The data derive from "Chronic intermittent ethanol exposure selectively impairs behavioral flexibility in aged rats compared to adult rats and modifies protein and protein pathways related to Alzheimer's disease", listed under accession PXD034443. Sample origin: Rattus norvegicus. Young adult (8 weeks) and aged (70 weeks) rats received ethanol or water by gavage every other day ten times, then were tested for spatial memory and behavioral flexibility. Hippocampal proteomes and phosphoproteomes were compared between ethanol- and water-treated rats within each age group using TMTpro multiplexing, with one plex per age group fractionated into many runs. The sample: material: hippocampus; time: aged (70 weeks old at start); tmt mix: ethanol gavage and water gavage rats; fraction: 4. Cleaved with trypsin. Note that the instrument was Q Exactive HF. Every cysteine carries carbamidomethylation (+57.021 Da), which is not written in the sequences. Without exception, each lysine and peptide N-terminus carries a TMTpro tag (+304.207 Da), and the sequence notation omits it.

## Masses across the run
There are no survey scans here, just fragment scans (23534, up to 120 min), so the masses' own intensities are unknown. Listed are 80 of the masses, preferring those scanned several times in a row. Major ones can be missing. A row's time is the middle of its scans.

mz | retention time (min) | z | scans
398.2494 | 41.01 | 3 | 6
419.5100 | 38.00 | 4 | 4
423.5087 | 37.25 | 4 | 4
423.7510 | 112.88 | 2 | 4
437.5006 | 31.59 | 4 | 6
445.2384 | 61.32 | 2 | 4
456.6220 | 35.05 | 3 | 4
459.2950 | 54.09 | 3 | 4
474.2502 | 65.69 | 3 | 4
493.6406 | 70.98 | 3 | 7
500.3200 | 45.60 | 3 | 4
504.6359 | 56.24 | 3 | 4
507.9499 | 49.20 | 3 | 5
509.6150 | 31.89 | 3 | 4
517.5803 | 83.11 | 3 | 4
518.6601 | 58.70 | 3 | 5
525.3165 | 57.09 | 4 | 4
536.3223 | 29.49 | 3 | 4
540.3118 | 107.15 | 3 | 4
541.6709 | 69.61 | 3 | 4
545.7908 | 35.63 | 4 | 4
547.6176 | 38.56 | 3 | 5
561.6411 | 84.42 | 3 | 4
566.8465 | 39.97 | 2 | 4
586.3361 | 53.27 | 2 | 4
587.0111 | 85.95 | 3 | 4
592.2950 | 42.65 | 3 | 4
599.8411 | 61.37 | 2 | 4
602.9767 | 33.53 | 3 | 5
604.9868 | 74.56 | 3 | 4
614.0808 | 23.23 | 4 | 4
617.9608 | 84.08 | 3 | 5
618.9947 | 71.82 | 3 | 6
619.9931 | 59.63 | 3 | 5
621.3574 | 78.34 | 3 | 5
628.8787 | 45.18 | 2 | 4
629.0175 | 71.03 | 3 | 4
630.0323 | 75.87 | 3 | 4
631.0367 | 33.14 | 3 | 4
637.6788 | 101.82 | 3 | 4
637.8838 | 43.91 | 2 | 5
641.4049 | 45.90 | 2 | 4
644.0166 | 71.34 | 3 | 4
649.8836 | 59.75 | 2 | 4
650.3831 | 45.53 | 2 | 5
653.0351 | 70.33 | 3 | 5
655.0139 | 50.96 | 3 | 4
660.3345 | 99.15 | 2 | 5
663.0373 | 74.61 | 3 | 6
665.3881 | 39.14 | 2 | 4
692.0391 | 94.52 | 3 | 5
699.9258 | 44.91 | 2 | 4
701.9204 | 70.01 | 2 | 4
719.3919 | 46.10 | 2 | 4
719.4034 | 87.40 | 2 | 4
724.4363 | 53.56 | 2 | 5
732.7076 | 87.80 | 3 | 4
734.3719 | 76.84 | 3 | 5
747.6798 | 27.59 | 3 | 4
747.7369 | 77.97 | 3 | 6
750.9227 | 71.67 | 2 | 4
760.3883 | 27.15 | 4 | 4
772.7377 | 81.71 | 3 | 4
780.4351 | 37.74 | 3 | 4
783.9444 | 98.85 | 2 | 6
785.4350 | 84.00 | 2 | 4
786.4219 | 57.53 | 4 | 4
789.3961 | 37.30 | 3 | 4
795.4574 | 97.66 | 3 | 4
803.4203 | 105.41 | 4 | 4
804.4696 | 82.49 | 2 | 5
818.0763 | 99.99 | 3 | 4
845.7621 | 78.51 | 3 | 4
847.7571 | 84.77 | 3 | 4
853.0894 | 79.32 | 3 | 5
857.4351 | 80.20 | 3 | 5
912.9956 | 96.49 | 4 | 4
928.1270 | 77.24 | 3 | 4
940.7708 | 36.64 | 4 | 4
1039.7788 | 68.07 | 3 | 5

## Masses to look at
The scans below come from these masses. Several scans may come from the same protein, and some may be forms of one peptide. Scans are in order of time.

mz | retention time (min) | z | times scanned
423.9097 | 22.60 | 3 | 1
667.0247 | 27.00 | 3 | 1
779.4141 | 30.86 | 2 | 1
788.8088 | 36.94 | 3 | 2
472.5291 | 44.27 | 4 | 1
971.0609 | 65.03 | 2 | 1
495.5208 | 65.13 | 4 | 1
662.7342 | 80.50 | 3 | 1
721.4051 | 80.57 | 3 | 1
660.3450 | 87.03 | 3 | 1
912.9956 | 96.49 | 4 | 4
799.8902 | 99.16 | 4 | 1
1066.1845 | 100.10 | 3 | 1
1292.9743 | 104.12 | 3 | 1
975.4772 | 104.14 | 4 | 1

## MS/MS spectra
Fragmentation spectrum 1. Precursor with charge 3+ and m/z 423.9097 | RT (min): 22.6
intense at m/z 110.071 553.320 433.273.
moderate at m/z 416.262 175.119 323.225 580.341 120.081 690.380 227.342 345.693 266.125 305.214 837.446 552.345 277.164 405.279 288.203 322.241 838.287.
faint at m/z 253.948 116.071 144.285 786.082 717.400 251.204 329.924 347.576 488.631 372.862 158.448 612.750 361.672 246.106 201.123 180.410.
Best match: QFHHQLR [0.99]
From: Eukaryotic translation initiation factor 3 subunit C (Eif3c, B5DFC8)
Marked peaks: 175.119 y_1; 288.203 y_2; 416.262 y_3; 553.320 y_4; 277.164 y_4++; 690.380 y_5; 345.693 y_5++; 837.446 y_6; 433.273 b_1; 580.341 b_2; 717.400 b_3; 405.279 a_1; 552.345 a_2; 266.125 int(HQ); 110.071 imm(H); 120.081 imm(F); 305.214 whole tag

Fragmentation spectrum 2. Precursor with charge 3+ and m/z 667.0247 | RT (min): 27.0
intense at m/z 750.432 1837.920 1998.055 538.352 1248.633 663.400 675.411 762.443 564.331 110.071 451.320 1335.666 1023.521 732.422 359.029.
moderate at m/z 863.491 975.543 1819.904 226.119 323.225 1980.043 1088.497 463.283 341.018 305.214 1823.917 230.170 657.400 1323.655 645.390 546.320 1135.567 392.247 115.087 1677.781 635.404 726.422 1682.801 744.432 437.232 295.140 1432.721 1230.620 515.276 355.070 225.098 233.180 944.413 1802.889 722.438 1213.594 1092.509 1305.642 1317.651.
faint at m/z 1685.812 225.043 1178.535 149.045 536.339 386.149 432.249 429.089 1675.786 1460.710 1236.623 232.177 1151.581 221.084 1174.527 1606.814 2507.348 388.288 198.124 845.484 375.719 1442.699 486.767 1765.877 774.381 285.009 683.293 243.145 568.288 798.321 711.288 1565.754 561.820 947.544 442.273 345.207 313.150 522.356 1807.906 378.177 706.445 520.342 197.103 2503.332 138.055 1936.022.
Best match: SATVSPQCTSHSK with an M+1 precursor [0.99]
From: Sorbin and SH3 domain containing 1 (Sorbs1, A0ABK0LDC1)
Marked peaks: 451.320 y_1; 538.352 y_2; 675.411 y_3; 762.443 y_4; 863.491 y_5; 432.249 y_5++; 1023.521 y_6; 1151.581 y_7; 1248.633 y_8; 1335.666 y_9; 1606.814 y_12; 392.247 b_1; 463.283 b_2; 564.331 b_3; 663.400 b_4; 750.432 b_5; 975.543 b_7; 1135.567 b_8; 1236.623 b_9; 1323.655 b_10; 1460.710 b_11; 774.381 b_12++; 520.342 y_2-H2O; 657.400 y_3-H2O; 744.432 y_4-H2O; 845.484 y_5-H2O; 1230.620 y_8-H2O; 1317.651 y_9-H2O; 546.320 b_3-H2O; 645.390 b_4-H2O; 732.422 b_5-H2O; 1305.642 b_10-H2O; 1442.699 b_11-H2O; 536.339 a_3; 635.404 a_4; 722.438 a_5; 947.544 a_7; 1432.721 a_11; 1998.055 p; 197.103 int(SH-CO); 198.124 int(PQ-CO); 225.098 int(SH); 226.119 int(PQ); 295.140 int(SPQ-H2O); 313.150 int(SPQ); 386.149 int(PQC); 711.288 int(PQCTSH); 110.071 imm(H); 305.214 whole tag

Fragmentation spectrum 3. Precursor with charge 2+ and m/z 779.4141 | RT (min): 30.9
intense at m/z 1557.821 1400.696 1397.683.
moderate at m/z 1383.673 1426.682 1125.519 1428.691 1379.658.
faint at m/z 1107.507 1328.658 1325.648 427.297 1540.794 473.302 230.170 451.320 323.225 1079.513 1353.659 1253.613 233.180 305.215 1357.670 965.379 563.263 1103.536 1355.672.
Best match: unidentified

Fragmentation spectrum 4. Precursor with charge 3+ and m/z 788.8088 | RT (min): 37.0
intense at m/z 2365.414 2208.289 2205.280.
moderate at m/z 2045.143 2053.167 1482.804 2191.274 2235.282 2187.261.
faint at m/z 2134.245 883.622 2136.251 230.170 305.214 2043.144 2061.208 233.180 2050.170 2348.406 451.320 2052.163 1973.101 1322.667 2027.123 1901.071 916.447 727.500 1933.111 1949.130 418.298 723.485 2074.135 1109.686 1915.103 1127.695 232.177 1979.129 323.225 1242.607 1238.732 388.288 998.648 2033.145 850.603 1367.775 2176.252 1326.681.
Best match: LKEEEEDKK [0.90]
From: Calreticulin (Calr, P18418)
Marked peaks: 451.320 y_1; 883.622 y_2; 998.648 y_3; 1127.695 y_4; 418.298 b_1; 850.603 b_2; 1109.686 y_4-H2O; 1238.732 y_5-H2O; 1367.775 y_6-H2O; 305.214 whole tag

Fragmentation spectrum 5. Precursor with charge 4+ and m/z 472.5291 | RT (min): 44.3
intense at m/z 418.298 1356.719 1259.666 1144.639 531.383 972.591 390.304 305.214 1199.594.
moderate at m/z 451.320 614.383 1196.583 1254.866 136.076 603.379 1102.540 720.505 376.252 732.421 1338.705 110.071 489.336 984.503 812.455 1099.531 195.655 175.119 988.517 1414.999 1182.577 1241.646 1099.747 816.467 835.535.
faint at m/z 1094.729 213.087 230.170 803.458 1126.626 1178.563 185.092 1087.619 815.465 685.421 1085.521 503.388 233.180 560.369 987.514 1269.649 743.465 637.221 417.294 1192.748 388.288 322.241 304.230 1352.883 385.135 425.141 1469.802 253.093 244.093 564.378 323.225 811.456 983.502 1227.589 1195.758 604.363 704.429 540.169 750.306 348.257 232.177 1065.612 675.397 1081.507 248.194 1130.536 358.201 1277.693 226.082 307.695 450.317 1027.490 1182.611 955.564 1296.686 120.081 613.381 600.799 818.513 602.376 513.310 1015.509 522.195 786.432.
Best match: ILPDGDHDLKR [0.99]
From: Fructose-bisphosphate aldolase A (Aldoa, P05065) (or a close relative)
Marked peaks: 175.119 y_1; 720.505 y_3; 835.535 y_4; 972.591 y_5; 1087.619 y_6; 1144.639 y_7; 1259.666 y_8; 1356.719 y_9; 1469.802 y_10; 418.298 b_1; 531.383 b_2; 743.465 b_4; 818.513 y_4-NH3; 955.564 y_5-NH3; 1126.626 y_7-H2O; 1241.646 y_8-H2O; 1338.705 y_9-H2O; 390.304 a_1; 503.388 a_2; 185.092 int(PD-CO); 213.087 int(PD); 253.093 int(DH); 385.135 int(PDGD); 425.141 int(DGDH); 522.195 int(PDGDH); 637.221 int(PDGDHD); 110.071 imm(H); 305.214 whole tag

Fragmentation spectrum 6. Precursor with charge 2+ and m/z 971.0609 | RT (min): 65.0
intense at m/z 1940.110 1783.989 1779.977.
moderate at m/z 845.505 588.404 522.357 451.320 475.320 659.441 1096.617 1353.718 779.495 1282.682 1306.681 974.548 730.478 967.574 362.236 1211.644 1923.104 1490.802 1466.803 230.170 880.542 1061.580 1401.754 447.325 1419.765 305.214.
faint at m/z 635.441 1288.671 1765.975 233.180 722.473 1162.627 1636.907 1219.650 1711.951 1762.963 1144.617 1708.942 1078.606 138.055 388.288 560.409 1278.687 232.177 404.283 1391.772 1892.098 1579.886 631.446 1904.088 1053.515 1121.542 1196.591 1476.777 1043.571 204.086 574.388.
Best match: GILAADESTGSIAK [0.99]
From: Fructose-bisphosphate aldolase A (Aldoa, P05065)
Marked peaks: 451.320 y_1; 522.357 y_2; 635.441 y_3; 722.473 y_4; 779.495 y_5; 880.542 y_6; 967.574 y_7; 1096.617 y_8; 1211.644 y_9; 1282.682 y_10; 1353.718 y_11; 1466.803 y_12; 1579.886 y_13; 362.236 b_1; 475.320 b_2; 588.404 b_3; 659.441 b_4; 730.478 b_5; 845.505 b_6; 974.548 b_7; 1061.580 b_8; 1162.627 b_9; 1219.650 b_10; 1306.681 b_11; 1419.765 b_12; 1490.802 b_13; 1078.606 y_8-H2O; 1043.571 b_8-H2O; 1144.617 b_9-H2O; 1288.671 b_11-H2O; 1401.754 b_12-H2O; 447.325 a_2; 560.409 a_3; 631.446 a_4; 1278.687 a_11; 1391.772 a_12; 305.214 whole tag

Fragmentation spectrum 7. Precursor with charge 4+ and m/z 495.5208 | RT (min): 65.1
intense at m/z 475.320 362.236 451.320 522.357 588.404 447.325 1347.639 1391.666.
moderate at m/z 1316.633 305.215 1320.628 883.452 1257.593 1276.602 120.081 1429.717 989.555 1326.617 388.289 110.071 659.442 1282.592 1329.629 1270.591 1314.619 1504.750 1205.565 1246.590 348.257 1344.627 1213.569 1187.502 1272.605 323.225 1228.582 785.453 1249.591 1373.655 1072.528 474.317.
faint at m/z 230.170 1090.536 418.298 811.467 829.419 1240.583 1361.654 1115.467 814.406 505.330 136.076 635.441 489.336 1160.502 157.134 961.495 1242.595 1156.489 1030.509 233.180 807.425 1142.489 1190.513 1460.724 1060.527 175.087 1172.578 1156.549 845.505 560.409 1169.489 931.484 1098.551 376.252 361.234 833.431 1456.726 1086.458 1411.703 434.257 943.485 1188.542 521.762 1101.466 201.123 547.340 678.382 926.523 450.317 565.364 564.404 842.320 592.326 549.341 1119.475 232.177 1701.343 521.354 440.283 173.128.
Relative to scan 6, the neutral mass is about 37.95 Da heavier. Shared peaks include that scan's b_1, b_2, b_3, b_4, y_1, y_2 and y_3. Shifted by that mass: that scan's b_6 to 883.452, b_10 to 1257.593, b_11 to 1344.627, y_9 to 1249.591, y_10 to 1320.628.
Best match: GILAADESTGSIAK with a calcium ion in place of two protons (+37.947 Da) (unlocalised) [0.90]
From: Fructose-bisphosphate aldolase A (Aldoa, P05065)
Marked peaks: 451.320 y_1; 522.357 y_2; 635.441 y_3; 1249.591 y_9; 1320.628 y_10; 1391.666 y_11; 1504.750 y_12; 362.236 b_1; 475.320 b_2; 588.404 b_3; 659.442 b_4; 883.452 b_6; 1257.593 b_10; 1344.627 b_11; 505.330 y_2-NH3; 1373.655 y_11-H2O; 1326.617 b_11-H2O; 447.325 a_2; 560.409 a_3; 1316.633 a_11; 173.128 int(SI-CO); 201.123 int(SI); 305.215 whole tag

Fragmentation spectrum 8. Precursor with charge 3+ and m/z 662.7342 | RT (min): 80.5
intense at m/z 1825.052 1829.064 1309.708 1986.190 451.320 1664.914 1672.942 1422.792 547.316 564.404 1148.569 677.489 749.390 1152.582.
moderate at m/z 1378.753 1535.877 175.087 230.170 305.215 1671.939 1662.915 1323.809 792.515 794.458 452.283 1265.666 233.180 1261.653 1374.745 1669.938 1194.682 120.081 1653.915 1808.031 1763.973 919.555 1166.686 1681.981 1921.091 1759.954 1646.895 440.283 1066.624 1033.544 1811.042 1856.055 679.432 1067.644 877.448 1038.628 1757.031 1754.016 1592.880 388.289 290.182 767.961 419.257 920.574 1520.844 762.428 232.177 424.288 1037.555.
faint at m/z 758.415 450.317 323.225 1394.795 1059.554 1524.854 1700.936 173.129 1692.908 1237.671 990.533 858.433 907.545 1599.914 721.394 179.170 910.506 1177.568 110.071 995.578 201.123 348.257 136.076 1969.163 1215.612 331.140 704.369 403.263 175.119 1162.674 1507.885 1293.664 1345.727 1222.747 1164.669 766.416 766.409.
Best match: unknown

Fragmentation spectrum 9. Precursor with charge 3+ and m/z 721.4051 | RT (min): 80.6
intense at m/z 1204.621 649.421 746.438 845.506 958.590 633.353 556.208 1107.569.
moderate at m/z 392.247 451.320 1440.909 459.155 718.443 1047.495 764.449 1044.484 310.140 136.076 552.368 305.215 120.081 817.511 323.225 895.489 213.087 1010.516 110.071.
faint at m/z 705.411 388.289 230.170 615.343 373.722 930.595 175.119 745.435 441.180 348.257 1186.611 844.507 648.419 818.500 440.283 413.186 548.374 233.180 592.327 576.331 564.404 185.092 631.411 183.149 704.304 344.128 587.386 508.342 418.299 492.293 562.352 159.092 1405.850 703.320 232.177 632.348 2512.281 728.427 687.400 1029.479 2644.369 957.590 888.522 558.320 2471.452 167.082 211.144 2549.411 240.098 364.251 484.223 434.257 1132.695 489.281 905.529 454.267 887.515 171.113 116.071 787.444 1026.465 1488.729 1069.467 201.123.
Best match: SPSGLVLPPDMDPTK [0.99]
From: Sorbin and SH3 domain containing 1 (Sorbs1, A0ABK0LDC1)
Marked peaks: 451.320 y_1; 552.368 y_2; 649.421 y_3; 764.449 y_4; 895.489 y_5; 1010.516 y_6; 1107.569 y_7; 1204.621 y_8; 392.247 b_1; 576.331 b_3; 633.353 b_4; 746.438 b_5; 845.506 b_6; 958.590 b_7; 631.411 y_3-H2O; 373.722 y_4-H2O++; 1186.611 y_8-H2O; 558.320 b_3-H2O; 615.343 b_4-H2O; 728.427 b_5-H2O; 364.251 a_1; 718.443 a_5; 817.511 a_6; 930.595 a_7; 167.082 int(PS-H2O); 171.113 int(GL); 183.149 int(LP-CO); 185.092 int(PS); 211.144 int(LP); 213.087 int(PD); 310.140 int(PPD); 344.128 int(PDM); 441.180 int(PPDM); 454.267 int(PSGLV); 459.155 int(PDMD); 556.208 int(PPDMD); 305.215 whole tag

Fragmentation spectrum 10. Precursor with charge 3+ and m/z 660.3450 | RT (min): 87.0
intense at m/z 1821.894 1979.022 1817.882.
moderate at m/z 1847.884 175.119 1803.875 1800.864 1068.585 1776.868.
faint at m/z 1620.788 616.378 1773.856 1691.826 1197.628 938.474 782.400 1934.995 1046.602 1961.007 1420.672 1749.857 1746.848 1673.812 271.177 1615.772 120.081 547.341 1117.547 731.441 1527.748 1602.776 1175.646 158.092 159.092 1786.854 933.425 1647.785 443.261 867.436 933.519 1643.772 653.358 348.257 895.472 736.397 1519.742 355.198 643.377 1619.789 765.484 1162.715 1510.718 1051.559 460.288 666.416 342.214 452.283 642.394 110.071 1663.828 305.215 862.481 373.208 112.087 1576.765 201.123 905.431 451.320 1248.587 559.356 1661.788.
Best match: FSNEEIAMATVTALR plus a sodium ion in place of a proton (+21.982 Da), site not determined [0.90]
From: Fructose-bisphosphate aldolase A (Aldoa, P05065)
Marked peaks: 175.119 y_1; 460.288 y_4; 559.356 y_5; 731.441 y_7; 862.481 y_8; 933.519 y_9; 1046.602 y_10; 1197.628 y_11; 1527.748 y_14; 452.283 b_1; 653.358 b_3; 782.400 b_4; 933.425 b_5; 1117.547 b_7; 1248.587 b_8; 1420.672 b_10; 1519.742 b_11; 1620.788 b_12; 1691.826 b_13; 158.092 y_1-NH3; 271.177 y_2-NH3; 342.214 y_3-NH3; 443.261 y_4-NH3; 642.394 y_6-H2O; 643.377 y_6-NH3; 1510.718 y_14-NH3; 1602.776 b_12-H2O; 1673.812 b_13-H2O; 905.431 a_5; 1663.828 a_13; 1979.022 p; 112.087 imm(R-NH3); 120.081 imm(F); 305.215 whole tag

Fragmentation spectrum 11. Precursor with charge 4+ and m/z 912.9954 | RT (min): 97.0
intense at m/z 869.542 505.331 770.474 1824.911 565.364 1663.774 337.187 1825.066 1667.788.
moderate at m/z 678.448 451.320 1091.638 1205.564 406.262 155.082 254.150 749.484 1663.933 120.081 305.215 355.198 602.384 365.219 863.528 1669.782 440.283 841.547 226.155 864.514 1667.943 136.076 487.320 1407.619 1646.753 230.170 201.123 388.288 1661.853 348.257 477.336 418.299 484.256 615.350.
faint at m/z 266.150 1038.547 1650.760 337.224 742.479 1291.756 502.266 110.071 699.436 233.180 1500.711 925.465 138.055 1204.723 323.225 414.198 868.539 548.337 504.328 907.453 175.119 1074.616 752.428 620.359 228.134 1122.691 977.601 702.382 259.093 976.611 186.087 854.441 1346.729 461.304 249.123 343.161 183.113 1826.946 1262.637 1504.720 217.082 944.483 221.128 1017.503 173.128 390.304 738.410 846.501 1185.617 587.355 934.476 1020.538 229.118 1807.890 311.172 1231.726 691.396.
Best match: TVPPAVPGVTFLSGGQSEEEASIN[Deamidated]LNAINK [0.65]; TVPPAVPGVTFLSGGQSEEEASINLN[Deamidated]AINK [0.30]
Too few site-determining ions to place the modification firmly.
From: Fructose-bisphosphate aldolase A (Aldoa, P05065)
Marked peaks for the first candidate: 451.320 y_1; 565.364 y_2; 678.448 y_3; 749.484 y_4; 863.528 y_5; 976.611 y_6; 1091.638 y_7; 1204.723 y_8; 1291.756 y_9; 406.262 b_1; 505.331 b_2; 602.384 b_3; 699.436 b_4; 770.474 b_5; 869.542 b_6; 1122.691 b_9; 548.337 y_2-NH3; 846.501 y_5-NH3; 1074.616 y_7-NH3; 487.320 b_2-H2O; 477.336 a_2; 742.479 a_5; 841.547 a_6; 155.082 int(PG); 173.128 int(VT-CO); 183.113 int(VT-H2O); 186.087 int(GQ); 201.123 int(VT); 217.082 int(SE); 221.128 int(TF-CO); 228.134 int(LN); 229.118 int(IN[Deamidated]); 249.123 int(TF); 254.150 int(VPG); 259.093 int(EE); 266.150 int(PPA); 343.161 int(N[Deamidated]LN); 355.198 int(PGVT); 365.219 int(VPPA); 414.198 int(N[Deamidated]LNA); 502.266 int(PGVTF); 615.350 int(PGVTFL); 120.081 imm(F); 305.215 whole tag

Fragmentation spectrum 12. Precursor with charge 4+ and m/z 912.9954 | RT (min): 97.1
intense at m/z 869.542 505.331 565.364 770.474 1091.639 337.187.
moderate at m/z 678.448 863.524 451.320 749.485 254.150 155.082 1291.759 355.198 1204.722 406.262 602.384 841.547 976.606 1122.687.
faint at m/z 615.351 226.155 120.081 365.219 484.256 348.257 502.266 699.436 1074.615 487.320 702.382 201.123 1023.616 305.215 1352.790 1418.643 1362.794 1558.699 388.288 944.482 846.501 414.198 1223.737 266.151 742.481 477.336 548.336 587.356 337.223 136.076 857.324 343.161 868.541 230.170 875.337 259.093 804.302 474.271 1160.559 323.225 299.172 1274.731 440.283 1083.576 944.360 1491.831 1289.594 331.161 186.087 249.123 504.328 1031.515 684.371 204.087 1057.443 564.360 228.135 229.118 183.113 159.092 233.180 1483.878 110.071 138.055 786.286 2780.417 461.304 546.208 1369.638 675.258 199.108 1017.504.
Best match: TVPPAVPGVTFLSGGQSEEEASIN[Deamidated]LNAINK [0.99]
From: Fructose-bisphosphate aldolase A (Aldoa, P05065)
Marked peaks: 451.320 y_1; 565.364 y_2; 678.448 y_3; 749.485 y_4; 863.524 y_5; 976.606 y_6; 1091.639 y_7; 1204.722 y_8; 1291.759 y_9; 1362.794 y_10; 1491.831 y_11; 2780.417 y_24; 406.262 b_1; 505.331 b_2; 602.384 b_3; 699.436 b_4; 770.474 b_5; 869.542 b_6; 1023.616 b_8; 1122.687 b_9; 1223.737 b_10; 1483.878 b_12; 548.336 y_2-NH3; 846.501 y_5-NH3; 1074.615 y_7-NH3; 1274.731 y_9-NH3; 1031.515 y_17-NH3++; 487.320 b_2-H2O; 1352.790 b_11-H2O; 477.336 a_2; 742.481 a_5; 841.547 a_6; 155.082 int(PG); 183.113 int(VT-H2O); 186.087 int(GQ); 201.123 int(VT); 228.135 int(LN); 229.118 int(IN[Deamidated]); 249.123 int(TF); 254.150 int(VPG); 259.093 int(EE); 266.151 int(PPA); 299.172 int(LNA); 343.161 int(N[Deamidated]LN); 355.198 int(PGVT); 365.219 int(VPPA); 414.198 int(N[Deamidated]LNA); 502.266 int(PGVTF); 615.351 int(PGVTFL); 120.081 imm(F); 305.215 whole tag

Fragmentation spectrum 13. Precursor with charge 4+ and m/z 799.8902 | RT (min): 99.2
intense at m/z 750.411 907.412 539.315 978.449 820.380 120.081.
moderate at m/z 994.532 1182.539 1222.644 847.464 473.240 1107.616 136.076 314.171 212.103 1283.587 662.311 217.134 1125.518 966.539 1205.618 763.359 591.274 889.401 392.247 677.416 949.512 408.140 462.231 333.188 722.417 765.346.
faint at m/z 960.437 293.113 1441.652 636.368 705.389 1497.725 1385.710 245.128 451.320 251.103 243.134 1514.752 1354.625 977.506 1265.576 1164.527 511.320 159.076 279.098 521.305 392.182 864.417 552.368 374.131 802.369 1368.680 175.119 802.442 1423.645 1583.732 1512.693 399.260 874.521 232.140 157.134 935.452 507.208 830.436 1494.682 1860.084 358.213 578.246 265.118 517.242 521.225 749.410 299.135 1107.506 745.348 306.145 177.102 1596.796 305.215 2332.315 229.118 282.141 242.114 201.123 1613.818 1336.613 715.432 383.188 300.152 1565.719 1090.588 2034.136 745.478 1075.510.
Best match: SFPNPFLDYEVAASATGFASGTAEETGR [0.99]
From: RCG52346, isoform CRA_b (rCG_52346, A6K128)
Marked peaks: 175.119 y_1; 232.140 y_2; 333.188 y_3; 462.231 y_4; 591.274 y_5; 662.311 y_6; 763.359 y_7; 820.380 y_8; 907.412 y_9; 978.449 y_10; 1125.518 y_11; 1182.539 y_12; 1283.587 y_13; 1354.625 y_14; 1441.652 y_15; 1512.693 y_16; 1583.732 y_17; 392.247 b_1; 539.315 b_2; 636.368 b_3; 750.411 b_4; 847.464 b_5; 994.532 b_6; 1107.616 b_7; 1222.644 b_8; 1385.710 b_9; 1514.752 b_10; 1613.818 b_11; 745.348 y_7-H2O; 802.369 y_8-H2O; 889.401 y_9-H2O; 960.437 y_10-H2O; 1107.506 y_11-H2O; 1164.527 y_12-H2O; 1265.576 y_13-H2O; 1336.613 y_14-H2O; 1423.645 y_15-H2O; 1494.682 y_16-H2O; 1565.719 y_17-H2O; 521.305 b_2-H2O; 830.436 b_5-NH3; 977.506 b_6-NH3; 1090.588 b_7-NH3; 1205.618 b_8-NH3; 1368.680 b_9-NH3; 1497.725 b_10-NH3; 1596.796 b_11-NH3; 511.320 a_2; 722.417 a_4; 966.539 a_6; 159.076 int(AS); 201.123 int(LD-CO); 212.103 int(PN); 217.134 int(FP-CO); 229.118 int(LD); 245.128 int(FP); 251.103 int(DY-CO); 265.118 int(YE-CO); 279.098 int(DY); 293.113 int(YE); 306.145 int(TGF); 358.213 int(PFL); 392.182 int(LDY); 408.140 int(DYE); 473.240 int(PFLD); 507.208 int(DYEV); 521.225 int(LDYE); 765.346 int(PFLDYE); 120.081 imm(F); 136.076 imm(Y); 305.215 whole tag

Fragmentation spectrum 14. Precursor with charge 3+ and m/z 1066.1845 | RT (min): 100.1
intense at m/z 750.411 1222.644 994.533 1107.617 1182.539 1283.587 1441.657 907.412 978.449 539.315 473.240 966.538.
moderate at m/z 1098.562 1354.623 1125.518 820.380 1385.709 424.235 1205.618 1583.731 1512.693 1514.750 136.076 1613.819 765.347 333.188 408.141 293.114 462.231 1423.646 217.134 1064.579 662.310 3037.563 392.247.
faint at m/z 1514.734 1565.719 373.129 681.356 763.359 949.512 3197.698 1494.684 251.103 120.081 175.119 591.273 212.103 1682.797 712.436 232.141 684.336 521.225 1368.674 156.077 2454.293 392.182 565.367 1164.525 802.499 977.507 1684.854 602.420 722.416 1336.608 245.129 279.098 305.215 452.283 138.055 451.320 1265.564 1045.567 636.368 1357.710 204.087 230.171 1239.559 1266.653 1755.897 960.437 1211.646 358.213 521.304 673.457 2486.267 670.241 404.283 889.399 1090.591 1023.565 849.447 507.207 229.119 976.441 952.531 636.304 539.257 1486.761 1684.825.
The same neutral mass as scan 13, at another charge. Recurring here: that scan's y_10, y_11, y_12, y_13, y_14, y_15, y_16 and y_17.
Best match: SFPNPFLDYEVAASATGFASGTAEETGR [0.99]
From: RCG52346, isoform CRA_b (rCG_52346, A6K128)
Marked peaks: 175.119 y_1; 232.141 y_2; 333.188 y_3; 462.231 y_4; 591.273 y_5; 662.310 y_6; 763.359 y_7; 820.380 y_8; 907.412 y_9; 978.449 y_10; 1125.518 y_11; 1182.539 y_12; 1283.587 y_13; 1354.623 y_14; 1441.657 y_15; 1512.693 y_16; 1583.731 y_17; 1682.797 y_18; 392.247 b_1; 539.315 b_2; 636.368 b_3; 750.411 b_4; 994.533 b_6; 1107.617 b_7; 1222.644 b_8; 1385.709 b_9; 1514.750 b_10; 1613.819 b_11; 1684.854 b_12; 1755.897 b_13; 889.399 y_9-H2O; 960.437 y_10-H2O; 1164.525 y_12-H2O; 1336.608 y_14-H2O; 1423.646 y_15-H2O; 1494.684 y_16-H2O; 1565.719 y_17-H2O; 521.304 b_2-H2O; 977.507 b_6-NH3; 1090.591 b_7-NH3; 1205.618 b_8-NH3; 1368.674 b_9-NH3; 722.416 a_4; 966.538 a_6; 1357.710 a_9; 1486.761 a_10; 212.103 int(PN); 217.134 int(FP-CO); 229.119 int(LD); 245.129 int(FP); 251.103 int(DY-CO); 279.098 int(DY); 293.114 int(YE); 358.213 int(PFL); 392.182 int(LDY); 408.141 int(DYE); 473.240 int(PFLD); 507.207 int(DYEV); 521.225 int(LDYE); 636.304 int(PFLDY); 684.336 int(PNPFLD); 765.347 int(PFLDYE); 120.081 imm(F); 136.076 imm(Y); 305.215 whole tag

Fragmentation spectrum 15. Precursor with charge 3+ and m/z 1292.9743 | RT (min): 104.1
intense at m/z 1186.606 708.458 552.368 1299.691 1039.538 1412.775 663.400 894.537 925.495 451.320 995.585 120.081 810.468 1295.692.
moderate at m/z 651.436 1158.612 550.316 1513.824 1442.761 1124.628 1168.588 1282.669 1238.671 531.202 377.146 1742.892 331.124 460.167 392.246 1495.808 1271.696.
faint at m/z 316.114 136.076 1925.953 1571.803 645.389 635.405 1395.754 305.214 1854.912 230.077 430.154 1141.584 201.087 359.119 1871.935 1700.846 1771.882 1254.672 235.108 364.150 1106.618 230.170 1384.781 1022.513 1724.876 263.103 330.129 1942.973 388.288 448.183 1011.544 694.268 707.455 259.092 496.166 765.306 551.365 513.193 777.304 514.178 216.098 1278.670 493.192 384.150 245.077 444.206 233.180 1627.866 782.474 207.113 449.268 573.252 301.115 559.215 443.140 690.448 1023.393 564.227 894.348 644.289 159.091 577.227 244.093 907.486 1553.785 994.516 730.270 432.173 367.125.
Best match: SGTIFDNFLITNDEAYAEEFGNETWGVTK [0.99]
From: Calreticulin (Calr, P18418)
Marked peaks: 451.320 y_1; 552.368 y_2; 651.436 y_3; 708.458 y_4; 894.537 y_5; 995.585 y_6; 1124.628 y_7; 1238.671 y_8; 1295.692 y_9; 1442.761 y_10; 1571.803 y_11; 1700.846 y_12; 1771.882 y_13; 392.246 b_1; 449.268 b_2; 550.316 b_3; 663.400 b_4; 810.468 b_5; 925.495 b_6; 1039.538 b_7; 1186.606 b_8; 1299.691 b_9; 1412.775 b_10; 1513.824 b_11; 1627.866 b_12; 1742.892 b_13; 1871.935 b_14; 1942.973 b_15; 690.448 y_4-H2O; 1106.618 y_7-H2O; 1278.670 y_9-NH3; 1553.785 y_11-H2O; 645.389 b_4-H2O; 907.486 b_6-H2O; 1022.513 b_7-NH3; 1168.588 b_8-H2O; 1282.669 b_9-NH3; 1395.754 b_10-NH3; 1495.808 b_11-H2O; 1724.876 b_13-H2O; 1854.912 b_14-NH3; 1925.953 b_15-NH3; 635.405 a_4; 782.474 a_5; 1011.544 a_7; 1158.612 a_8; 1271.696 a_9; 1384.781 a_10; 201.087 int(EA); 207.113 int(AY-CO); 216.098 int(TN); 230.077 int(DN); 235.108 int(AY); 244.093 int(NE); 245.077 int(DE); 259.092 int(EE); 263.103 int(FD); 301.115 int(GNE); 316.114 int(DEA); 330.129 int(AEE); 331.124 int(TND); 359.119 int(NDE); 364.150 int(EAY); 377.146 int(FDN); 430.154 int(NDEA); 444.206 int(ITND); 448.183 int(EFGN); 460.167 int(TNDE); 493.192 int(YAEE); 120.081 imm(F); 136.076 imm(Y); 159.091 imm(W); 305.214 whole tag

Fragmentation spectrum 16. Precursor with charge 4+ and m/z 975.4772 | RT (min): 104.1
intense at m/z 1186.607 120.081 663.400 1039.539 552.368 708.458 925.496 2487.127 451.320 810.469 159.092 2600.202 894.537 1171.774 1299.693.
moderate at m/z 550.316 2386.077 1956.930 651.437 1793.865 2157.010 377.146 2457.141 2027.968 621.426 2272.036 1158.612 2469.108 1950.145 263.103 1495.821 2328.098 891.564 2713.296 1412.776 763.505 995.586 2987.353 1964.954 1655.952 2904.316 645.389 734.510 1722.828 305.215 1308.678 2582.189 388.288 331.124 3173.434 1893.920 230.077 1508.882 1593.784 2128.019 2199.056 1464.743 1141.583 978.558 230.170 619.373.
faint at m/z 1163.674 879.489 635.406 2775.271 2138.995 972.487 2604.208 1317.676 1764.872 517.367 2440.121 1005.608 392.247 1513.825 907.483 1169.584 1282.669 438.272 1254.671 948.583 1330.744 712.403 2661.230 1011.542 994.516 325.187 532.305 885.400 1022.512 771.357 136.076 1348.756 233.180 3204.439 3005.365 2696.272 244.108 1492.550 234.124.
Compared with scan 15, this peptide measures about 21.98 Da heavier. Recurring here: that scan's b_10, b_11, y_1, y_2, y_3, y_4, y_5 and y_6. Shifted by that mass: scan 15's b_13 to 1764.872, b_14 to 1893.920, b_15 to 1964.954.
Best match: SGTIFDNFLITNDEAYAEEFGNETWGVTK, carrying a sodium ion in place of a proton (+21.982 Da) at an undetermined site [0.90]
From: Calreticulin (Calr, P18418)
Marked peaks: 451.320 y_1; 552.368 y_2; 651.437 y_3; 708.458 y_4; 894.537 y_5; 995.586 y_6; 2272.036 y_17; 2386.077 y_18; 2487.127 y_19; 2600.202 y_20; 2713.296 y_21; 392.247 b_1; 550.316 b_3; 663.400 b_4; 810.469 b_5; 925.496 b_6; 1039.539 b_7; 1186.607 b_8; 1299.693 b_9; 1412.776 b_10; 1513.825 b_11; 1764.872 b_13; 1893.920 b_14; 1964.954 b_15; 2128.019 b_16; 2199.056 b_17; 2328.098 b_18; 2457.141 b_19; 2604.208 b_20; 2661.230 b_21; 2775.271 b_22; 2904.316 b_23; 3005.365 b_24; 978.558 y_6-NH3; 2469.108 y_19-H2O; 2582.189 y_20-H2O; 2696.272 y_21-NH3; 532.305 b_3-H2O; 645.389 b_4-H2O; 907.483 b_6-H2O; 1022.512 b_7-NH3; 1169.584 b_8-NH3; 1282.669 b_9-NH3; 1495.821 b_11-H2O; 2440.121 b_19-NH3; 2987.353 b_24-H2O; 3173.434 b_25-H2O; 635.406 a_4; 1011.542 a_7; 1158.612 a_8; 230.077 int(DN); 244.108 int(WG); 263.103 int(FD); 377.146 int(FDN); 120.081 imm(F); 136.076 imm(Y); 159.092 imm(W); 305.215 whole tag

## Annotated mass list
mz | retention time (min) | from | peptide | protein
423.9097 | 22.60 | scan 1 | QFHHQLR | Eif3c
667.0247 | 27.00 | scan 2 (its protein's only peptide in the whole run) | SATVSPQCTSHSK with an M+1 precursor | Sorbs1 (rests on one peptide)
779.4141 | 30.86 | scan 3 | no label | -
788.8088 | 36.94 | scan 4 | LKEEEEDKK | Calr
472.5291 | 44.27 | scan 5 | ILPDGDHDLKR | Aldoa (or a close relative)
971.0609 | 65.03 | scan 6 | GILAADESTGSIAK | Aldoa
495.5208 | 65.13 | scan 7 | GILAADESTGSIAK and a calcium ion in place of two protons (+37.947 Da), position not fixed by the fragments | Aldoa
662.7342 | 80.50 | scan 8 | no label | -
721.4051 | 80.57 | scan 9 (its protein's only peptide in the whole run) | SPSGLVLPPDMDPTK | Sorbs1 (rests on one peptide)
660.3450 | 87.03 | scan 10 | FSNEEIAMATVTALR with a sodium ion in place of a proton (+21.982 Da); the site is not settled | Aldoa
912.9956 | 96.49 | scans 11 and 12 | TVPPAVPGVTFLSGGQSEEEASIN[Deamidated]LNAINK | Aldoa
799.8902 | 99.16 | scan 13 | SFPNPFLDYEVAASATGFASGTAEETGR | RCG52346, isoform CRA_b (A6K128)
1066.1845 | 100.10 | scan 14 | SFPNPFLDYEVAASATGFASGTAEETGR | RCG52346, isoform CRA_b (A6K128)
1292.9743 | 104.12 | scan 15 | SGTIFDNFLITNDEAYAEEFGNETWGVTK | Calr
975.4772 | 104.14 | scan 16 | SGTIFDNFLITNDEAYAEEFGNETWGVTK plus a sodium ion in place of a proton (+21.982 Da), site not determined | Calr

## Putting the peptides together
- Scans 2 and 9: 2 peptides of Sorbin and SH3 domain containing 1 (Sorbs1, A0ABK0LDC1). These scans cover residues 48-62 and 1267-1279 of its 1623 residues.
- Scans 4, 15 and 16: 2 peptides of Calreticulin (Calr, P18418). These scans cover residues 323-351 and 367-375 of its 416 residues.
- Scans 5, 6, 7, 10, 11 and 12: 4 peptides of Fructose-bisphosphate aldolase A (Aldoa, P05065). These scans cover residues 29-42, 191-201, 244-258 and 260-289 of its 364 residues. 1 of the peptides could also come from a close relative.